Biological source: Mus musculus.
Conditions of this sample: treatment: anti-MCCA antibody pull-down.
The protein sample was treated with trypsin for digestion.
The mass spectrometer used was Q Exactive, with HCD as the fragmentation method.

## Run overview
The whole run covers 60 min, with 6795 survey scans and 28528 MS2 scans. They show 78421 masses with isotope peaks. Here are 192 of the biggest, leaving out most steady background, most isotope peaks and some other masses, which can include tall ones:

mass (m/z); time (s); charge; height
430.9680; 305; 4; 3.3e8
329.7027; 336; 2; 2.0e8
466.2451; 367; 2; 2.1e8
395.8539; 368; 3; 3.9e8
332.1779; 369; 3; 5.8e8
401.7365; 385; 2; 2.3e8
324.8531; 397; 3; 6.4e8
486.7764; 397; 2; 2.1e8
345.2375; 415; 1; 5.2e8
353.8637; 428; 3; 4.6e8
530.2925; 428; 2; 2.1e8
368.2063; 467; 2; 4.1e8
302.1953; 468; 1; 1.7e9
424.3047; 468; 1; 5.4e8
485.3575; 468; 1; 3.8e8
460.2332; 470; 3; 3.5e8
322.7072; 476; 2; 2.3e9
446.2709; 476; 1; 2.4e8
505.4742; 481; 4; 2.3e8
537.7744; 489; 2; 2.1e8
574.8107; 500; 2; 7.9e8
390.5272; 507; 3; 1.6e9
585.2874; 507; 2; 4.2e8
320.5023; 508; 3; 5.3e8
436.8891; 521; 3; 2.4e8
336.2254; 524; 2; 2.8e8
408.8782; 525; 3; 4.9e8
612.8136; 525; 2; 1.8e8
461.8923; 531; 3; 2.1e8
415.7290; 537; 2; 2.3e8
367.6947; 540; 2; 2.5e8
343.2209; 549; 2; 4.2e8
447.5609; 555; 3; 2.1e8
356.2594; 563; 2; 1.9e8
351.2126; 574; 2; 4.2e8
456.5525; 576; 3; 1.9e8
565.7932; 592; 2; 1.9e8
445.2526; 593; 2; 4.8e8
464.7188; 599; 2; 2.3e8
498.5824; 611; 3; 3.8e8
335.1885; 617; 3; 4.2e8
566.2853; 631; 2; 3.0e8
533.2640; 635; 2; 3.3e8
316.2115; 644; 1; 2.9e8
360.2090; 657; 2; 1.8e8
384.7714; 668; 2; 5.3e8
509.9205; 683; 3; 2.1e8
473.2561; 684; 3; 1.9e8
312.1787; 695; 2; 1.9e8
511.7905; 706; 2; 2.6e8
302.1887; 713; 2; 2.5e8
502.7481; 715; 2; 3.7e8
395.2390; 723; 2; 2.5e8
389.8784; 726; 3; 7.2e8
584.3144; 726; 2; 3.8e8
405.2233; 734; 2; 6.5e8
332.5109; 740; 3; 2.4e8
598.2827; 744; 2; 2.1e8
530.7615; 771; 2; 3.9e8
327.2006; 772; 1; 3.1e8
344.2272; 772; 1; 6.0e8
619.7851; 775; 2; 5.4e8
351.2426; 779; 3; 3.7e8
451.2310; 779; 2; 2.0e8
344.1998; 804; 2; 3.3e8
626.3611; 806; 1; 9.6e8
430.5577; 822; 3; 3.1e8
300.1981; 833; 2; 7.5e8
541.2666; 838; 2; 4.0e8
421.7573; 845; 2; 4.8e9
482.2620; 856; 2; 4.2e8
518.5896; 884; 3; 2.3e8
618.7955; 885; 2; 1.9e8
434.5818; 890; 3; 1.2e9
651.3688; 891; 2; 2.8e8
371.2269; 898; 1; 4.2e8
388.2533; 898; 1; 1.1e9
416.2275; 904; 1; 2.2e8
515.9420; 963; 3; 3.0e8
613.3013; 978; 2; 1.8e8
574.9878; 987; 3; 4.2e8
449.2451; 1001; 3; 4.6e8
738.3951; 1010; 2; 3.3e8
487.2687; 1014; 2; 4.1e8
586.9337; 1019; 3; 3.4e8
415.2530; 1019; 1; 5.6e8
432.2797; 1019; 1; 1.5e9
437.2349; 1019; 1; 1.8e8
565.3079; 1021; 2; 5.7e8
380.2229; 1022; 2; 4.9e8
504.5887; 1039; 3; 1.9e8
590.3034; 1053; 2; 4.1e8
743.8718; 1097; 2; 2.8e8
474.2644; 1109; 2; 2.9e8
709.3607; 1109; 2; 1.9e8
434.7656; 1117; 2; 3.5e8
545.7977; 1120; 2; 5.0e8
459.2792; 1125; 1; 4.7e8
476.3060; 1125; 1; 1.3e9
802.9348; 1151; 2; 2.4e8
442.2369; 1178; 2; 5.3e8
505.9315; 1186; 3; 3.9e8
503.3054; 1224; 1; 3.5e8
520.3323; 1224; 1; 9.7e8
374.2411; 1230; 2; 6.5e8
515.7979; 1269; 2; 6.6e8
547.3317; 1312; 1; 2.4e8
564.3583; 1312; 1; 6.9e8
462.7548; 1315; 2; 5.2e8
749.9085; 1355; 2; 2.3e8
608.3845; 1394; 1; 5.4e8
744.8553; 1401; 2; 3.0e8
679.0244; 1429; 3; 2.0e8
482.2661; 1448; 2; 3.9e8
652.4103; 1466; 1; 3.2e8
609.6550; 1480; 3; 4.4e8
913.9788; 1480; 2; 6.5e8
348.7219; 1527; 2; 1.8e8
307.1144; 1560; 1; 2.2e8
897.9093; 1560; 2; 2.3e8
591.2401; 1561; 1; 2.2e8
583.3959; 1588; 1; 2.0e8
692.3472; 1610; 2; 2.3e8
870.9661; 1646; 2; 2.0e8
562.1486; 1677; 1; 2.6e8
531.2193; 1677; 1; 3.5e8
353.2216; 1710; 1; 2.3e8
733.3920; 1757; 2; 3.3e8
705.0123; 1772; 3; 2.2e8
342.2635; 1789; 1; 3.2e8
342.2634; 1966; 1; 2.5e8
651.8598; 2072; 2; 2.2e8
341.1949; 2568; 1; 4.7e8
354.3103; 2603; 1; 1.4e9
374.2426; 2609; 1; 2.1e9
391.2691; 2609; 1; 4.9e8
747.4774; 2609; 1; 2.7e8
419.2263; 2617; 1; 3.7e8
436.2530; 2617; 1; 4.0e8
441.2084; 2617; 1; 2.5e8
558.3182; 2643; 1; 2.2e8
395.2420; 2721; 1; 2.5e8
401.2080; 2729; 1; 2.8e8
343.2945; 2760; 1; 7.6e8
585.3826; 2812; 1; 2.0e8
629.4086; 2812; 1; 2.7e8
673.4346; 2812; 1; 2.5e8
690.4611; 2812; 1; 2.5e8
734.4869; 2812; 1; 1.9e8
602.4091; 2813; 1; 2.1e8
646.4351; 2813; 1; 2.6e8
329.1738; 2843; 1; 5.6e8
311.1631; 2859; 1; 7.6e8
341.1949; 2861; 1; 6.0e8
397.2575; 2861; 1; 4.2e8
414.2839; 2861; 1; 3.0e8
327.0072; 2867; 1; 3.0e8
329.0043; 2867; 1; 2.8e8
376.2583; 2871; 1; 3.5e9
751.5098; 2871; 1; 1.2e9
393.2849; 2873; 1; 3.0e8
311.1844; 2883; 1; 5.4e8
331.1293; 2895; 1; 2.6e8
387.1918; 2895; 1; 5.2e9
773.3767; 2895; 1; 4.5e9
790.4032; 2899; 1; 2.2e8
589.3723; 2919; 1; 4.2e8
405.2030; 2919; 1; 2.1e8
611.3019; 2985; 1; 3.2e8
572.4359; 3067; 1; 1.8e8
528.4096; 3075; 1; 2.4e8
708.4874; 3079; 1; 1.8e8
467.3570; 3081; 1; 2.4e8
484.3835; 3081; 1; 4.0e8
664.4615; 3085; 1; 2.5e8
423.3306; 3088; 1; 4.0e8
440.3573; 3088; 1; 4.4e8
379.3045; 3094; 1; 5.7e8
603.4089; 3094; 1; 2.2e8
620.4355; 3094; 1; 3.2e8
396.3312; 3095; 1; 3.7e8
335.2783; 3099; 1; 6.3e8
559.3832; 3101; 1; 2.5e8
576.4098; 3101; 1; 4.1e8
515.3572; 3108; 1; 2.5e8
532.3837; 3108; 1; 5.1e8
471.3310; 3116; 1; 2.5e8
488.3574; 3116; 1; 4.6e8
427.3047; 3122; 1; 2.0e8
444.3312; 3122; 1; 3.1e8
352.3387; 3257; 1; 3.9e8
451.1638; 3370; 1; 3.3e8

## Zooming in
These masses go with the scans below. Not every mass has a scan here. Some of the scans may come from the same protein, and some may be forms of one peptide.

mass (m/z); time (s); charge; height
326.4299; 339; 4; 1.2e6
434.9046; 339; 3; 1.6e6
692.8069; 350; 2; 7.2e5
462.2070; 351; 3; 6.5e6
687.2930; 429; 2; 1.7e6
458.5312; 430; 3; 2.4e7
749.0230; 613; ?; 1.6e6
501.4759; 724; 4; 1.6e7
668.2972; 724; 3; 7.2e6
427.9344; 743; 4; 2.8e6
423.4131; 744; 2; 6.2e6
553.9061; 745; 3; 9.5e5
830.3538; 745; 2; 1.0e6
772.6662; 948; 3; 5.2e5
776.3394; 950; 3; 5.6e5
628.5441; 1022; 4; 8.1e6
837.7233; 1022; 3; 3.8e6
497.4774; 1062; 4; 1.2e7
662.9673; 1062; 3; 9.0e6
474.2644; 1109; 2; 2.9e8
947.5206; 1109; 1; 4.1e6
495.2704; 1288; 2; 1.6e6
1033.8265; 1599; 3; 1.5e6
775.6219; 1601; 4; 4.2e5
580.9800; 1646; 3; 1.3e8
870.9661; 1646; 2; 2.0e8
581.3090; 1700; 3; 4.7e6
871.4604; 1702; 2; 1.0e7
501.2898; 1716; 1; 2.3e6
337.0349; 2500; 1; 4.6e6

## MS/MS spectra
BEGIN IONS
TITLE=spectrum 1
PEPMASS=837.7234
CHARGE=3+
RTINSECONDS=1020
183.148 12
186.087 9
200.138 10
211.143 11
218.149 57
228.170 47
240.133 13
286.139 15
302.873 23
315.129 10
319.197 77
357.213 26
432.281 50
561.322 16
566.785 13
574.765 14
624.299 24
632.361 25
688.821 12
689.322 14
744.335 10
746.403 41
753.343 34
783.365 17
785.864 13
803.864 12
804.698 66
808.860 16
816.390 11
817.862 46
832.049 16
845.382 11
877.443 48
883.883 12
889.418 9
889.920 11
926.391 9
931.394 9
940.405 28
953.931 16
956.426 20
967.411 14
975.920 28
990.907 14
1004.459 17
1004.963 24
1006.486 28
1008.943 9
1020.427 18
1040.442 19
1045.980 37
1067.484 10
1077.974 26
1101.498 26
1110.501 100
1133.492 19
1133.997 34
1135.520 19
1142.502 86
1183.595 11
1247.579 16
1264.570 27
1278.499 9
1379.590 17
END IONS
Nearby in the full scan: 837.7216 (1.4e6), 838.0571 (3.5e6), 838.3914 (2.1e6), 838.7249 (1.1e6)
Ion assignments:
- y19-CH4SO++, 1110.501
- y19++, 1142.502
- y3, 319.197
- y20+++, 804.698
- y2, 218.149
- y4, 432.281
- y8, 877.443
- b2, 228.170
- b13++, 817.862
- y7, 746.403
- y18-CH4SO++, 1045.980
- b12++, 753.343
- y19-NH3++, 1133.997
- y9, 1006.486
- b16++, 975.920
- b15++, 940.405
- y11, 1264.570
- b3, 357.213
- y18++, 1077.974
- y6, 632.361
- b10++, 624.299
- y17++ 13C, 1004.963
- y19-H2O++, 1133.492
- b17++, 1040.442
- y10, 1135.520
- y17++, 1004.459
- y12, 1379.590
- p-NH3+++, 832.049
- y16++, 953.931
- b13-H2O++, 808.860
- y5, 561.322
- b10, 1247.579
- b16-NH3++, 967.411
- b11++ 13C, 689.322
- b9++, 566.785
- b11++, 688.821
- b2-NH3, 211.143
- y15++ 13C, 889.920
- p-CH4SO+++, 816.390
- b10-CH4SO, 1183.595
- b12-H2O++, 744.335
- internal NAE, 315.129
- y2-H2O, 200.138
- b15-H2O++, 931.394
- y15++, 889.418
- internal NA, 186.087
Best match: VKEM(ox)TERLEDEEEMNAELTAK 0.99

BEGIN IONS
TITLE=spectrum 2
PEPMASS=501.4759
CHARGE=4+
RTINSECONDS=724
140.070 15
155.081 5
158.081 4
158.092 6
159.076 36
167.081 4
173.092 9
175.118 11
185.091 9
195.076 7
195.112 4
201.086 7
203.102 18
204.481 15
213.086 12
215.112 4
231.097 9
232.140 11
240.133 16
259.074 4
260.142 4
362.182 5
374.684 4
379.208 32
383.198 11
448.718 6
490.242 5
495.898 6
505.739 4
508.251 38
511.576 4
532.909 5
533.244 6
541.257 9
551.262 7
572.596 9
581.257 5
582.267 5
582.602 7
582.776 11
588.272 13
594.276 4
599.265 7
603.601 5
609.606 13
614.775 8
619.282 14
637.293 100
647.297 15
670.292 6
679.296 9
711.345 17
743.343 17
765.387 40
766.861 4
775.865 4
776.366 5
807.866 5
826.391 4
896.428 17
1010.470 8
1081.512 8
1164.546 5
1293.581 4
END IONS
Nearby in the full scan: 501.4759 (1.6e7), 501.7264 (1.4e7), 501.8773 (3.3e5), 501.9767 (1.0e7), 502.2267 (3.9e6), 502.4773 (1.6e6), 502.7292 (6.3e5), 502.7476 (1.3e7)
Ion assignments:
- y5, 637.293
- y6, 765.387
- y4, 508.251
- b2, 159.076
- y3, 379.208
- internal ET-CO, 203.102
- y7, 896.428
- y12-CH4SO++, 711.345
- y12++, 743.343
- y11-CH4SO++, 647.297
- y5-H2O, 619.282
- internal ET-H2O, 213.086
- y10-CH4SO++, 582.776
- y1, 175.118
- y2, 232.140
- y6++, 383.198
- y9++, 541.257
- y11++, 679.296
- internal AE-CO, 173.092
- y14+++, 572.596
- internal ET, 231.097
- y8, 1010.470
- y9, 1081.512
- y10++, 614.775
- internal AE, 201.086
- y7++, 448.718
- y12+++, 495.898
- y11-H2O++, 670.292
- y1-NH3, 158.092
- y13-CH4SO++ 13C, 776.366
- y13++, 807.866
- y10-CH4SO, 1164.546
- y4-H2O, 490.242
- y3-NH3, 362.182
- y13-CH4SO++, 775.865
- y8++, 505.739
- y6-NH3++, 374.684
- y11-CH4SO, 1293.581
- internal MK, 260.142
- y2-NH3, 215.112
Best match: SAETEKEM(ox)ANMKEEFGR 0.99

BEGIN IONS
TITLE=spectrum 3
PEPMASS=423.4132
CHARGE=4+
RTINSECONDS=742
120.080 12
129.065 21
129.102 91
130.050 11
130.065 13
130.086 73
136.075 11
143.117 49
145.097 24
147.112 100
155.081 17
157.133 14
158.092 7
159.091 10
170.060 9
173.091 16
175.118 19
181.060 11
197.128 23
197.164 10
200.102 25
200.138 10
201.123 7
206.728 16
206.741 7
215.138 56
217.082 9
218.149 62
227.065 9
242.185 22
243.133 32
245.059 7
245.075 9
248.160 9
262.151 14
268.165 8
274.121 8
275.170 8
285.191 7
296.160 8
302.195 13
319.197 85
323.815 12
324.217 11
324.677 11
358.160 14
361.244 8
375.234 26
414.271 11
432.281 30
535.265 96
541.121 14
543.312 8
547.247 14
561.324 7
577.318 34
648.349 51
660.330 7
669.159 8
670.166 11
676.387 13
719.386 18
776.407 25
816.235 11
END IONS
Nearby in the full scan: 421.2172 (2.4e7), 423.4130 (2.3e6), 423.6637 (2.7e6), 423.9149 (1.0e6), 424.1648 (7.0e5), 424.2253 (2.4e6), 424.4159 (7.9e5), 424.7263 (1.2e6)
Compared with scan 1, this peptide measures about 820.52 Da lighter. Shared peaks include that scan's y2, y3, y4 and y5.
Ion assignments:
- y1, 147.112
- y1-H2O, 129.102
- y3, 319.197
- y1-NH3, 130.086
- y2, 218.149
- a2, 215.138
- b2, 243.133
- y4, 432.281
- b3, 358.160
- y4-H2O, 414.271
- y2-H2O, 200.138
- y5-H2O, 543.312
- b5, 669.159
- y2-NH3, 201.123
- y5, 561.324
Best match: LEDEEEM(ox)NAELTAK, carrying an iron(III) ion in place of three protons (+52.911 Da) at an undetermined site 0.90

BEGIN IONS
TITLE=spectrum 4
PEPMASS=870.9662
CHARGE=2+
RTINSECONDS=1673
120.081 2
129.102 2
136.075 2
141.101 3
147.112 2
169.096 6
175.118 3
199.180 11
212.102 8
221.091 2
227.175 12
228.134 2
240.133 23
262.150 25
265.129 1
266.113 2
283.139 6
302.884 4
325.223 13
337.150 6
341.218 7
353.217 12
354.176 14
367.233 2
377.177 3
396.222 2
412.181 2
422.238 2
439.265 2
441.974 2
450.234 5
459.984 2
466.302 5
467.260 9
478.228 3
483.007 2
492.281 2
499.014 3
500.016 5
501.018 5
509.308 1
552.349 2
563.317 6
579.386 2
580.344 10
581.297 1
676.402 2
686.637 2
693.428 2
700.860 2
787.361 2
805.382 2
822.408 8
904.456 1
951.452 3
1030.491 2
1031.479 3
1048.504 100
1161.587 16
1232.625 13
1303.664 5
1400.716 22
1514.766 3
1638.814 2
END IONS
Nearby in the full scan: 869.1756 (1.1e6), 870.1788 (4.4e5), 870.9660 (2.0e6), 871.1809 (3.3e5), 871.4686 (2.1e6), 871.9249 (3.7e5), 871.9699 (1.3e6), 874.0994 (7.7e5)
Ion assignments:
- y9, 1048.504
- y2, 262.150
- internal PAA, 240.133
- y13, 1400.716
- y10, 1161.587
- internal NPAA, 354.176
- y11, 1232.625
- b2, 227.175
- internal PAAI, 353.217
- a2, 199.180
- b6, 580.344
- y7, 822.408
- internal NP, 212.102
- b3, 341.218
- internal NPA, 283.139
- internal PA, 169.096
- b6-NH3, 563.317
- y12, 1303.664
- y9-NH3, 1031.479
- y14, 1514.766
- internal PA-CO, 141.101
- y3, 377.177
- y8, 951.452
- y1, 175.118
- internal LN, 228.134
- b7-NH3, 676.402
- b7, 693.428
- y7-NH3, 805.382
- b5-NH3, 492.281
- y9-H2O, 1030.491
- y13++, 700.860
- immonium F, 120.081
- internal LNPA, 396.222
- a6, 552.349
- internal PEGQ, 412.181
- b5, 509.308
- y10++, 581.297
Best match: ILNPAAIPEGQFIDSR 0.99

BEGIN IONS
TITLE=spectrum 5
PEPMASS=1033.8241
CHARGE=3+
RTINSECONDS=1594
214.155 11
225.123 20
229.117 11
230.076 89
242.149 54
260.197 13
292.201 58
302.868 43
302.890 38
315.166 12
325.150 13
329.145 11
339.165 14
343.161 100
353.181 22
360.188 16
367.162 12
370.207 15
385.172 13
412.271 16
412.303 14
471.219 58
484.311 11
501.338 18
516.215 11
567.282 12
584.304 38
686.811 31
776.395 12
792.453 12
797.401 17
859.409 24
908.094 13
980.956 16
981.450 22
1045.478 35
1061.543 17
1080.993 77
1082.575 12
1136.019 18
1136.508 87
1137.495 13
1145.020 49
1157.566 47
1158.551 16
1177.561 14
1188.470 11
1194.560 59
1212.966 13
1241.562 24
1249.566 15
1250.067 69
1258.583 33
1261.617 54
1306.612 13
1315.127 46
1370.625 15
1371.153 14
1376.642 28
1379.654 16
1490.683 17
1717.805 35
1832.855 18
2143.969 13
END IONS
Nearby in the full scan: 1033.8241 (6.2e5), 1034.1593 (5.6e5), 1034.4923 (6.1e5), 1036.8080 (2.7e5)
Ion assignments:
- b3, 343.161
- b2, 230.076
- y19-NH3++, 1136.508
- y18++, 1080.993
- y21-NH3++, 1250.067
- y20++, 1194.560
- b4, 471.219
- internal LQ, 242.149
- y10, 1261.617
- y19++, 1145.020
- y22++, 1315.127
- b5, 584.304
- y14, 1717.805
- y17++, 1045.478
- y21++, 1258.583
- y11, 1376.642
- y14++, 859.409
- y16++ 13C, 981.450
- y4, 501.338
- y15, 1832.855
- y19-H2O++, 1136.019
- y12, 1490.683
- y8, 1061.543
- y16++, 980.956
- y21-H2O++, 1249.566
- internal QLQ, 370.207
- y22-NH3++, 1306.612
- b3-H2O, 325.150
- y18-NH3, 2143.969
- y2, 260.197
- y6, 776.395
- b5-NH3, 567.282
- a3, 315.166
- y4-NH3, 484.311
- internal LQ-CO, 214.155
- internal DL, 229.117
- internal QAE, 329.145
Best match: NDLQLQVQAEQDNLNDAEERC(cam)DQLIK 0.99

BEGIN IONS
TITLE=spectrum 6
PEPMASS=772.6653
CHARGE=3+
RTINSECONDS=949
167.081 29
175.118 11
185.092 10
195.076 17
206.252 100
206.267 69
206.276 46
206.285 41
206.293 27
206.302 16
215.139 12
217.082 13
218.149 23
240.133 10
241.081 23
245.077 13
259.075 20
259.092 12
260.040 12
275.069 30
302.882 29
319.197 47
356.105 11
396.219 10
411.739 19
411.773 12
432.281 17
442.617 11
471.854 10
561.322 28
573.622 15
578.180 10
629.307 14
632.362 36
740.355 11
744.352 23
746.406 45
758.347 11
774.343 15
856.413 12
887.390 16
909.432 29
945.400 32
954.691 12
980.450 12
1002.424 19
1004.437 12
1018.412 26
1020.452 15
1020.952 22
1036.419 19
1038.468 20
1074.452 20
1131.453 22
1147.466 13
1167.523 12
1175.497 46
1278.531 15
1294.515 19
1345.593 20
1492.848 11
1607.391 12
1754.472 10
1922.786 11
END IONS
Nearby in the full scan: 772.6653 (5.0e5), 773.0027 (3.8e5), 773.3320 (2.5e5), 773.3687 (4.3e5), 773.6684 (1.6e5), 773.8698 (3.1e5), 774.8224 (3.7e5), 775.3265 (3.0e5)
Compared with scan 1, this peptide measures about 195.17 Da lighter. Shared peaks include scan 1's y2, y3, y4, y5, y6 and y7.
Ion assignments:
- y3, 319.197
- y7, 746.406
- y6, 632.362
- y8, 909.432
- y5, 561.322
- y2, 218.149
- y17++ 13C, 1020.952
- b9-H2O, 1131.453
- b2-H2O, 259.075
- y9, 1038.468
- b8-H2O, 1002.424
- y4, 432.281
- b7-H2O, 887.390
- b10, 1278.531
- y17++, 1020.452
- y10, 1167.523
- b6-H2O, 758.347
Best match: EM(ox)TERLEDEEEM(diox)NAELTAK 0.90

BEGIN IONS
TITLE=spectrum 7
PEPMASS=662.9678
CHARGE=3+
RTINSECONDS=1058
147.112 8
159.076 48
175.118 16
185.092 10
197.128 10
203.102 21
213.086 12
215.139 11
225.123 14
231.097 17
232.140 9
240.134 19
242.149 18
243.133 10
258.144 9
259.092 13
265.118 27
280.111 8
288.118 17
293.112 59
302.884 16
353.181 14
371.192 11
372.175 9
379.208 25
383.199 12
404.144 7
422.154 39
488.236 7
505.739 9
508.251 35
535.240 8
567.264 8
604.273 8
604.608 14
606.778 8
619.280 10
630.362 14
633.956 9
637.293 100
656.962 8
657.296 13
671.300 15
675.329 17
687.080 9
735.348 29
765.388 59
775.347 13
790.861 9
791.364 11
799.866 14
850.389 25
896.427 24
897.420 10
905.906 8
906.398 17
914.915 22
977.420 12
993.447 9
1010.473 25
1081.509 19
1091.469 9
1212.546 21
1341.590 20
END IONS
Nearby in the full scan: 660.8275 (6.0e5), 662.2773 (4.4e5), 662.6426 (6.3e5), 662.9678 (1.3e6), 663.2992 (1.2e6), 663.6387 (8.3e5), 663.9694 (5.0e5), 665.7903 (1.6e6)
Against scan 2, the neutral mass is about 15.99 Da lighter. Recurring here: that scan's y4, y5, y6, y6++, y7, y8, y8++ and y9. Moved by the same mass, divided by the ion's charge: scan 2's y10++ to 606.778, y11++ to 671.300, y12++ to 735.348, y13++ to 799.866, y14+++ to 567.264.
Ion assignments:
- y5, 637.293
- y6, 765.388
- b2, 159.076
- y4, 508.251
- y12++, 735.348
- y3, 379.208
- y14++, 850.389
- y8, 1010.473
- y7, 896.427
- y15++, 914.915
- y10, 1212.546
- internal ET-CO, 203.102
- y11, 1341.590
- internal EK-H2O, 240.134
- y9, 1081.509
- internal ET, 231.097
- b3, 288.118
- y1, 175.118
- y11++, 671.300
- y13++, 799.866
- internal EE, 259.092
- p-NH3+++, 657.296
- b7, 775.347
- b9, 977.420
- internal ET-H2O, 213.086
- y6++, 383.199
- y13-H2O++ 13C, 791.364
- y5-H2O, 619.280
- y2, 232.140
- y8-NH3, 993.447
- b10, 1091.469
- y16+++, 633.956
- y8++, 505.739
- internal EK, 258.144
- y13-H2O++, 790.861
- y14+++, 567.264
- y10++, 606.778
- y15-H2O++, 905.906
- p-H2O+++, 656.962
- internal ETEK, 488.236
Best match: SAETEKEMANMKEEFGR 0.99

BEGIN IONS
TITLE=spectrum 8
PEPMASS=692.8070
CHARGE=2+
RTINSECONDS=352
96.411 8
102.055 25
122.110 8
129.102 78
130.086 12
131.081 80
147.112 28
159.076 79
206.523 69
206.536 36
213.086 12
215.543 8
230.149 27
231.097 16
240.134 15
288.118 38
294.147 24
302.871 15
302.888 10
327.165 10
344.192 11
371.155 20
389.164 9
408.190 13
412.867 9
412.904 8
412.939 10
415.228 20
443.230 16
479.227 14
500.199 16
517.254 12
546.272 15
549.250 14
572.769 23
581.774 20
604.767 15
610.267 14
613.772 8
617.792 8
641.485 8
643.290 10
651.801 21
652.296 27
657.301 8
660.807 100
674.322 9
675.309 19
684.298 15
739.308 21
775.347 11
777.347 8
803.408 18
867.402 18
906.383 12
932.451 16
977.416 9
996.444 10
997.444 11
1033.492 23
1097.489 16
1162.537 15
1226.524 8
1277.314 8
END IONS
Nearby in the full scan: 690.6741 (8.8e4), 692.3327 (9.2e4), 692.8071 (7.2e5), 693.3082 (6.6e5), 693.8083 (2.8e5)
Relative to scan 7, the neutral mass is about 602.28 Da lighter. Shared peaks include that scan's b2, b3, b7 and b9. Shifted by that mass: scan 7's y7 to 294.147 (y2 here), y8 to 408.190 (y3 here), y9 to 479.227 (y4 here), y10 to 610.267 (y5 here), y11 to 739.308 (y6 here).
Ion assignments:
- p-CH4SO++, 660.807
- a2, 131.081
- b2, 159.076
- y1-H2O, 129.102
- b3, 288.118
- y1, 147.112
- y2-CH4SO, 230.149
- immonium E, 102.055
- y2, 294.147
- y9-CH4SO, 1033.492
- y6, 739.308
- y4-CH4SO, 415.228
- b4-H2O, 371.155
- y10-CH4SO++, 581.774
- y6-CH4SO, 675.309
- y7-CH4SO, 803.408
- y7, 867.402
- b5-H2O, 500.199
- y9, 1097.489
- y8-CH4SO, 932.451
- y5-CH4SO, 546.272
- p-NH3++, 684.298
- y10-H2O++, 604.767
- y10-CH4SO, 1162.537
- y5, 610.267
- y4, 479.227
- y9++, 549.250
- y3, 408.190
- y1-NH3, 130.086
- b8, 906.383
- y9-CH4SO++, 517.254
- b7, 775.347
- y3-CH4SO, 344.192
- y8 13C, 997.444
- y8, 996.444
- b4, 389.164
- b9, 977.416
- y10++, 613.772
- y10, 1226.524
Best match: SAETEKEMANM(ox)K 0.99

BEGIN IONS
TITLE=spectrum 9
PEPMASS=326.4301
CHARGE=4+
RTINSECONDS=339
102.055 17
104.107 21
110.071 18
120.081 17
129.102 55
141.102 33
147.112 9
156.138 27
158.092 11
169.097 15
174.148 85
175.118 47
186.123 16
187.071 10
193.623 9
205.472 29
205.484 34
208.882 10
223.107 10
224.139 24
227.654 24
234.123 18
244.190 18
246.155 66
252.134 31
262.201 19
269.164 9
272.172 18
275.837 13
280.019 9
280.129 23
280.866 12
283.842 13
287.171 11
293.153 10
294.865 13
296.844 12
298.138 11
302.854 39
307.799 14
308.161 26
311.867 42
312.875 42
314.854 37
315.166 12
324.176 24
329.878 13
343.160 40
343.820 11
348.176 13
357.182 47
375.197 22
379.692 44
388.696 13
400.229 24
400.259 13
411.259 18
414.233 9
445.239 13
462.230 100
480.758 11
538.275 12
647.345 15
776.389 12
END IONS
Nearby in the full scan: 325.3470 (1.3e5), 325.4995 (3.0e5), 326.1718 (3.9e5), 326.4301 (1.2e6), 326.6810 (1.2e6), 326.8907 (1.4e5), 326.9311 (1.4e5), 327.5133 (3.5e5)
Ion assignments:
- y4, 462.230
- y2, 246.155
- y1, 175.118
- y6-H2O++, 379.692
- y5++, 324.176
- y3, 375.197
- immonium E, 102.055
- y5, 647.345
- y7++, 445.239
- y6++, 388.696
- y9++, 538.275
- y6, 776.389
- internal KDA, 315.166
- y8++, 480.758
- y1-NH3, 158.092
- y4-NH3++, 223.107
- b4, 414.233
Best match: VKDALEK(cam)SEAR 0.90

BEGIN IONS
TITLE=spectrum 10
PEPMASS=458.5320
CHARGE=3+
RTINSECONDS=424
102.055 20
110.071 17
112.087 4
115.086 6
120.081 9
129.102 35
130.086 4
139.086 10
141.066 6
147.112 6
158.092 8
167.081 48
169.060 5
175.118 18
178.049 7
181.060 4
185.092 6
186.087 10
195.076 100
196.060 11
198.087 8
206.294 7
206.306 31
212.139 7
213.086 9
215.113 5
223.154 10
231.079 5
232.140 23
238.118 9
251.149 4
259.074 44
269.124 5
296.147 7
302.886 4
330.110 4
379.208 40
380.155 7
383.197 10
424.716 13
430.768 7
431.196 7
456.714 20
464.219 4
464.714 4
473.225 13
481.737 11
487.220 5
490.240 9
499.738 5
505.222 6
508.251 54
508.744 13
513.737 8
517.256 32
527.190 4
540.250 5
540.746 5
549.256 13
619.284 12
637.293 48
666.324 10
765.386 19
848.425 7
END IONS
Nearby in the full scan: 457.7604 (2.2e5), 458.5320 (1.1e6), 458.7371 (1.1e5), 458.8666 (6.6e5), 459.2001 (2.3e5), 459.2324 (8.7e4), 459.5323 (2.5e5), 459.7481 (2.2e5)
Against scan 2, the neutral mass is about 629.30 Da lighter. Shared peaks include that scan's y1, y2, y3, y4, y5, y6 and y6++.
Ion assignments:
- y4, 508.251
- y5, 637.293
- b2-H2O, 259.074
- y3, 379.208
- y9-CH4SO++, 517.256
- y2, 232.140
- a1, 102.055
- y7++, 456.714
- y6, 765.386
- y1, 175.118
- y9++, 549.256
- y7-CH4SO++, 424.716
- y5-H2O, 619.284
- y8-CH4SO++, 481.737
- y6++, 383.197
- internal AN, 186.087
- y4-H2O, 490.240
- immonium F, 120.081
- b2-CH4SO, 213.086
- y8++, 513.737
- y1-NH3, 158.092
- y7-CH4SO, 848.425
- y8-NH3++, 505.222
- y9-NH3++, 540.746
- y2-NH3, 215.113
- y9-H2O++, 540.250
- immonium R-NH3, 112.087
- b3-H2O, 330.110
Best match: EM(ox)ANM(ox)KEEFGR 0.99

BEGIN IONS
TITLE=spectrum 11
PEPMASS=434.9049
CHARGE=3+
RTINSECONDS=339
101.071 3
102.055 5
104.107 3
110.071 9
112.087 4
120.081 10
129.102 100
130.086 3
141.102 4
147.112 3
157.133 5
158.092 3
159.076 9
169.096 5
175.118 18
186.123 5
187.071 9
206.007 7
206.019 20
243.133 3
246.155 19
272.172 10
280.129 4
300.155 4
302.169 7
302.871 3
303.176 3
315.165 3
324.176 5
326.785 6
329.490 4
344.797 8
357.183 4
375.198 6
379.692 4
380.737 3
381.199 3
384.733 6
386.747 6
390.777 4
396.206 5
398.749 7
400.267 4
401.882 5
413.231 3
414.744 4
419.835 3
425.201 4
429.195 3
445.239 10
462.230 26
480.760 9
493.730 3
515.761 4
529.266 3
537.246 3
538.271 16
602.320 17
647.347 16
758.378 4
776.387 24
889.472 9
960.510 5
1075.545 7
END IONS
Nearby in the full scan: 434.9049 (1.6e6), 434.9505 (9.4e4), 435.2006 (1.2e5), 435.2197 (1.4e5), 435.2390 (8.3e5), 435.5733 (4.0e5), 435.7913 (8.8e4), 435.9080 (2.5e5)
The same neutral mass as scan 9, at another charge and at about the same time. Shared peaks include that scan's y3, y4, y5, y5++, y6, y7++, y8++ and y9++.
Ion assignments:
- y4, 462.230
- y6, 776.387
- y2, 246.155
- y1, 175.118
- y10++, 602.320
- y5, 647.347
- y9++, 538.271
- y7++, 445.239
- y7, 889.472
- y8++, 480.760
- y9, 1075.545
- y3, 375.198
- y5++, 324.176
- immonium E, 102.055
- y10+++, 401.882
- y8, 960.510
- immonium R-NH3, 112.087
- y6-H2O, 758.378
- internal DAL, 300.155
- y6-H2O++, 379.692
- y3-H2O, 357.183
- internal KDA, 315.165
- y1-NH3, 158.092
- y9-H2O++, 529.266
- internal DALE, 429.195
Best match: VKDALEK(cam)SEAR 0.90

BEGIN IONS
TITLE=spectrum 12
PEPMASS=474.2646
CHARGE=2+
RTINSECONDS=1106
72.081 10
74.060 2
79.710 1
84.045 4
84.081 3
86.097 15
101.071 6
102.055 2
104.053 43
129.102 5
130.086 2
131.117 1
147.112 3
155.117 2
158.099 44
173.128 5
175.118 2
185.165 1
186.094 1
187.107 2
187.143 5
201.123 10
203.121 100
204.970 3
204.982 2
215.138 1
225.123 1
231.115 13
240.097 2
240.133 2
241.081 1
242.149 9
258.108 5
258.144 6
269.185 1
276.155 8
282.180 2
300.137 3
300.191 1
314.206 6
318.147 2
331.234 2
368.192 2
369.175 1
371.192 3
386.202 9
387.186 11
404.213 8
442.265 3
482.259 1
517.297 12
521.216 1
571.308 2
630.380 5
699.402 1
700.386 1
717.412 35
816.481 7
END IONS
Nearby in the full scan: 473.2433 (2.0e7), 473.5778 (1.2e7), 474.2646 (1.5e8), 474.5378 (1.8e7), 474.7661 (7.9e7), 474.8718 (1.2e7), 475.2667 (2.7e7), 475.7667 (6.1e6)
Ion assignments:
- a2, 203.121
- immonium M, 104.053
- y6, 717.412
- immonium L/I, 86.097
- b2, 231.115
- y4, 517.297
- y3-NH3, 387.186
- immonium V, 72.081
- internal SL, 201.123
- internal LQ, 242.149
- y3-H2O, 386.202
- y3, 404.213
- y2, 276.155
- y7, 816.481
- internal SLL, 314.206
- immonium Q, 101.071
- y2-H2O, 258.144
- y1-H2O, 129.102
- internal SL-CO, 173.128
- internal QE, 258.108
- y5, 630.380
- immonium E-H2O, 84.045
- y1, 147.112
- internal LQE, 371.192
- internal SLLQ, 442.265
- immonium K-NH3, 84.081
- b3-H2O, 300.137
- b3, 318.147
- internal VSL-H2O, 282.180
- y1-NH3, 130.086
- internal QE-H2O, 240.097
- internal VS, 187.107
- immonium E, 102.055
- y6-NH3, 700.386
- internal VSL, 300.191
- y6-H2O, 699.402
Best match: MVSLLQEK 0.99

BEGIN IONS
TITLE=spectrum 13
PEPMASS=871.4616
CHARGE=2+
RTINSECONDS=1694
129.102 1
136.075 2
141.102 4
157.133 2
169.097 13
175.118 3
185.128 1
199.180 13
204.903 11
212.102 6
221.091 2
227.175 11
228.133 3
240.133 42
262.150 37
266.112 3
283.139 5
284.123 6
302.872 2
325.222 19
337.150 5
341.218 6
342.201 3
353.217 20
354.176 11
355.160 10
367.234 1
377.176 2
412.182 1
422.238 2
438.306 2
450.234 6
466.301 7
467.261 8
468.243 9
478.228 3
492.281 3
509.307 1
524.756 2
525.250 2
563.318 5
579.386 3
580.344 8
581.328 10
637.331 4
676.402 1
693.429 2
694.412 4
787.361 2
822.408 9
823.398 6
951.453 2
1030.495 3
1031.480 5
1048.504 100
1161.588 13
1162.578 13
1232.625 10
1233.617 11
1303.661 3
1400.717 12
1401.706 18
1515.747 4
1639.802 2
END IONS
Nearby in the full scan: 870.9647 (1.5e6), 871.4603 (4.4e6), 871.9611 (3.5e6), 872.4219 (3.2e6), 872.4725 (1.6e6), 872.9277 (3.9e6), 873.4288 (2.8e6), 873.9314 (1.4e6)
Compared with scan 4, this peptide measures about 0.99 Da heavier. The peaks in common include that scan's y3, y7, y8, y9, y10, y11, y12 and y13. Moved by the same mass: scan 4's b3 to 342.201, b6 to 581.328, b7 to 694.412, y14 to 1515.747.
Ion assignments:
- y9, 1048.504
- internal PAA, 240.133
- y2, 262.150
- internal PAAI, 353.217
- a2, 199.180
- internal PA, 169.097
- y10, 1161.588
- y13, 1400.717
- b2, 227.175
- b6, 581.328
- internal N(deam)PAA, 355.160
- y11, 1232.625
- y7, 822.408
- internal N(deam)PA, 284.123
- b6-H2O, 563.318
- y9-NH3, 1031.480
- b7, 694.412
- y5, 637.331
- y14, 1515.747
- internal PA-CO, 141.102
- b3, 342.201
- y1, 175.118
- y12, 1303.661
- y9-H2O, 1030.495
- b5-H2O, 492.281
- y3, 377.176
- y8, 951.453
- y9++, 524.756
- internal AI-CO, 157.133
- internal AI, 185.128
- internal PEGQ, 412.182
- b7-H2O, 676.402
Best match: ILN(deam)PAAIPEGQFIDSR 0.90; alternatively ILNPAAIPEGQFIDSR isolated at M+1 0.05
The extra dalton could be deamidation or an isotope peak.

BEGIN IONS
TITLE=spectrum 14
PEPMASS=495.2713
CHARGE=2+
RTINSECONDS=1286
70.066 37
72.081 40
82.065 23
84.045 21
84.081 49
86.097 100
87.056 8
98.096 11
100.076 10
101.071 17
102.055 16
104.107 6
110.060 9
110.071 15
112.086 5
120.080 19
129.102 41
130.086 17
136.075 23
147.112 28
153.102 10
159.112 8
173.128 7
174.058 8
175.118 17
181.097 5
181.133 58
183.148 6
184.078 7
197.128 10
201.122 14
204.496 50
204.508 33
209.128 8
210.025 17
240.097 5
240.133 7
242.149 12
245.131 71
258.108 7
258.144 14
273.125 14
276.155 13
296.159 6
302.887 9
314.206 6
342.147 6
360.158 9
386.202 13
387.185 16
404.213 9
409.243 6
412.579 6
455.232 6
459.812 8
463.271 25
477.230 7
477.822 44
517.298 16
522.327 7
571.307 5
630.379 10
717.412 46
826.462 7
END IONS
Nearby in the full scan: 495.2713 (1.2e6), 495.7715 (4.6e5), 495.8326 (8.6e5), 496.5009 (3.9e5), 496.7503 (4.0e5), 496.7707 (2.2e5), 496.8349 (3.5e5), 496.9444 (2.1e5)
Relative to scan 12, this peptide measures about 42.01 Da heavier. Recurring here: scan 12's y1, y2, y3, y4, y5 and y6. Moved by the same mass: that scan's b2 to 273.125, b3 to 360.158.
Ion assignments:
- immonium L/I, 86.097
- a2, 245.131
- immonium K-NH3, 84.081
- y6, 717.412
- y1-H2O, 129.102
- immonium V, 72.081
- y1, 147.112
- p-CH4SO++, 463.271
- immonium E-H2O, 84.045
- y1-NH3, 130.086
- immonium Q, 101.071
- immonium E, 102.055
- y3-NH3, 387.185
- y4, 517.298
- y2-H2O, 258.144
- b2, 273.125
- y2, 276.155
- y3-H2O, 386.202
- y5, 630.379
- b3, 360.158
- y3, 404.213
- b1, 174.058
- b2-CH4SO, 209.128
- b5-CH4SO, 522.327
- b3-H2O, 342.147
- internal SLL, 314.206
- b4-CH4SO, 409.243
- b4-H2O, 455.232
- b3-CH4SO, 296.159
Best match: (+26)-M(ox)VSLLQEK 0.90

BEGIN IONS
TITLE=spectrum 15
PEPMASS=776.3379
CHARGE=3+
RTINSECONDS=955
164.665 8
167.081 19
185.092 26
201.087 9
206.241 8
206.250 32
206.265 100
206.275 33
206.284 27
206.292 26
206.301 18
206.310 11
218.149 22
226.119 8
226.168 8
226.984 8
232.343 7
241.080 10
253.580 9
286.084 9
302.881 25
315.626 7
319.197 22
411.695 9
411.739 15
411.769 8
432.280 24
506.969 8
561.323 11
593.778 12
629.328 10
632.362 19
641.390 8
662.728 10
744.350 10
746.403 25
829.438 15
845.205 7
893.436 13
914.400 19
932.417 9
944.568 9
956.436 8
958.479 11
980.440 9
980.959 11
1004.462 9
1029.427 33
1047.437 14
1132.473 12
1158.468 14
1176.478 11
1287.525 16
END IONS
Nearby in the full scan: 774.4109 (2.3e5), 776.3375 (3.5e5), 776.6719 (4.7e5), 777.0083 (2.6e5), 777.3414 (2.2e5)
Relative to scan 6, this peptide measures about 11.02 Da heavier. The peaks in common include that scan's y2, y3, y4, y5, y6 and y7.
Ion assignments:
- b8-H2O, 1029.427
- y7, 746.403
- y4, 432.280
- y3, 319.197
- y2, 218.149
- y6, 632.362
- b7-H2O, 914.400
- y8-CH4SO, 829.438
- b9-H2O, 1158.468
- b8, 1047.437
- y8, 893.436
- y5, 561.323
- b9, 1176.478
- y9-CH4SO, 958.479
- b2-H2O, 286.084
- b7, 932.417
- y9-H2O, 1004.462
Best match: (carb)-EMTERLEDEEEM(ox)NAELTAK 0.60

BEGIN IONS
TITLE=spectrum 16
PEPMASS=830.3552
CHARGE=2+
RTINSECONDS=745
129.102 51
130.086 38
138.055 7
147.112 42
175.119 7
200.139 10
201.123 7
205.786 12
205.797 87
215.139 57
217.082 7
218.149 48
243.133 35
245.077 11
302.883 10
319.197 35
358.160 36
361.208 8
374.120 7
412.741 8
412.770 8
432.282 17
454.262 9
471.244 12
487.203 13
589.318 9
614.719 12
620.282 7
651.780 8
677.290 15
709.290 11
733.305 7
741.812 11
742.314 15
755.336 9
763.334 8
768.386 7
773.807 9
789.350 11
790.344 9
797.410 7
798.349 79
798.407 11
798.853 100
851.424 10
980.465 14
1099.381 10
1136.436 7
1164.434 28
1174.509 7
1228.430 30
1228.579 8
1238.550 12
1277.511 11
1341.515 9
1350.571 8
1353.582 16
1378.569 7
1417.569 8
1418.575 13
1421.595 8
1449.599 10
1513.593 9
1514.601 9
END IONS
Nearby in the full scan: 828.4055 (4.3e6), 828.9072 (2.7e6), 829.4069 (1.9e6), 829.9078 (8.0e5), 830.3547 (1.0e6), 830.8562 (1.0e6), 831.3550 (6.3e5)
Against scan 3, the neutral mass is about 30.93 Da lighter. Recurring here: scan 3's b2, b3, y1, y2, y3 and y4.
Ion assignments:
- p-CH4SO++ 13C, 798.853
- p-CH4SO++, 798.349
- a2, 215.139
- y1-H2O, 129.102
- y2, 218.149
- y1, 147.112
- y1-NH3, 130.086
- b3, 358.160
- b2, 243.133
- y3, 319.197
- b10, 1228.430
- b10-CH4SO, 1164.434
- y4, 432.282
- y12-CH4SO, 1353.582
- y13-CH4SO++ 13C, 742.314
- y12-CH4SO++, 677.290
- y12 13C, 1418.575
- b4, 487.203
- y11-CH4SO, 1238.550
- y12++, 709.290
- b11-CH4SO, 1277.511
- y13-CH4SO++, 741.812
- y2-H2O, 200.139
- b13-CH4SO, 1449.599
- b9, 1099.381
- b13 13C, 1514.601
- b13, 1513.593
- y13++, 773.807
- b11, 1341.515
- y11++, 651.780
- y12, 1417.569
- internal EDE, 374.120
- y2-NH3, 201.123
Best match: LEDEEEM(ox)NAELTAK plus a sodium ion in place of a proton (+21.982 Da), site not determined 0.90

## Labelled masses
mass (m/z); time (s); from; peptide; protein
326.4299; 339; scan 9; VKDALEK(cam)SEAR; Myh6 (or a close relative)
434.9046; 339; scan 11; VKDALEK(cam)SEAR; Myh6 (or a close relative)
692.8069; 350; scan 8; SAETEKEMANM(ox)K; Myh6 (or a close relative)
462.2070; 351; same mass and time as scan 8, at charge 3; SAETEKEMANM(ox)K; Myh6 (or a close relative)
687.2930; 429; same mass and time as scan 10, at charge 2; EM(ox)ANM(ox)KEEFGR; Myh6
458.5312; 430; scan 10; EM(ox)ANM(ox)KEEFGR; Myh6
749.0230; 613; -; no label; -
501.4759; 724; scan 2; SAETEKEM(ox)ANMKEEFGR; Myh6
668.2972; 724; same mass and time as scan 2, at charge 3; SAETEKEM(ox)ANMKEEFGR; Myh6
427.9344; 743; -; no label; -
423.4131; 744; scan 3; LEDEEEM(ox)NAELTAK + an iron(III) ion in place of three protons (+52.911 Da) (site open); Myh6 (or a close relative)
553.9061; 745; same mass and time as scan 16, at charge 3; LEDEEEM(ox)NAELTAK with a sodium ion in place of a proton (+21.982 Da); the site is not settled; Myh6 (or a close relative)
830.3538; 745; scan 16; LEDEEEM(ox)NAELTAK + a sodium ion in place of a proton (+21.982 Da) (site open); Myh6 (or a close relative)
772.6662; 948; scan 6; EM(ox)TERLEDEEEM(diox)NAELTAK; Myh6 (or a close relative)
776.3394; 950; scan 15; (carb)-EMTERLEDEEEM(ox)NAELTAK (uncertain); Myh6 (or a close relative), if the peptide is right
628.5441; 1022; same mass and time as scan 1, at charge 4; VKEM(ox)TERLEDEEEMNAELTAK; Myh6 (or a close relative)
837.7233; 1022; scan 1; VKEM(ox)TERLEDEEEMNAELTAK; Myh6 (or a close relative)
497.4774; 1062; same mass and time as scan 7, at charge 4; SAETEKEMANMKEEFGR; Myh6
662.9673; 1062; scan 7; SAETEKEMANMKEEFGR; Myh6
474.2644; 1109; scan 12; MVSLLQEK; Myh6 (or a close relative)
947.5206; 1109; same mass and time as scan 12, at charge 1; MVSLLQEK; Myh6 (or a close relative)
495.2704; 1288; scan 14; (+26)-M(ox)VSLLQEK; Myh6 (or a close relative)
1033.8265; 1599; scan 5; NDLQLQVQAEQDNLNDAEERC(cam)DQLIK; Myh6
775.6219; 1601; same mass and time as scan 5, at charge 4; NDLQLQVQAEQDNLNDAEERC(cam)DQLIK; Myh6
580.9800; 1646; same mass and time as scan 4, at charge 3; ILNPAAIPEGQFIDSR; Myh6 (or a close relative)
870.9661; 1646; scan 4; ILNPAAIPEGQFIDSR; Myh6 (or a close relative)
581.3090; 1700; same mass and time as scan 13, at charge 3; ILN(deam)PAAIPEGQFIDSR; Myh6 (or a close relative)
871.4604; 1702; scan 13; ILN(deam)PAAIPEGQFIDSR; Myh6 (or a close relative)
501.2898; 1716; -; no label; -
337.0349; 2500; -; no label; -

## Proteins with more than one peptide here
- Scans 1, 2, 3, 4, 5, 6, 7, 8, 9, 10, 11, 12, 13, 14 and 16: 10 peptides of Myosin-6 (Myh6, Q02566). These scans cover residues 726-741, 844-871, 879-912 and 921-941 of its 1938 residues. 7 of the peptides could also come from a close relative. Scan 15 may belong here too.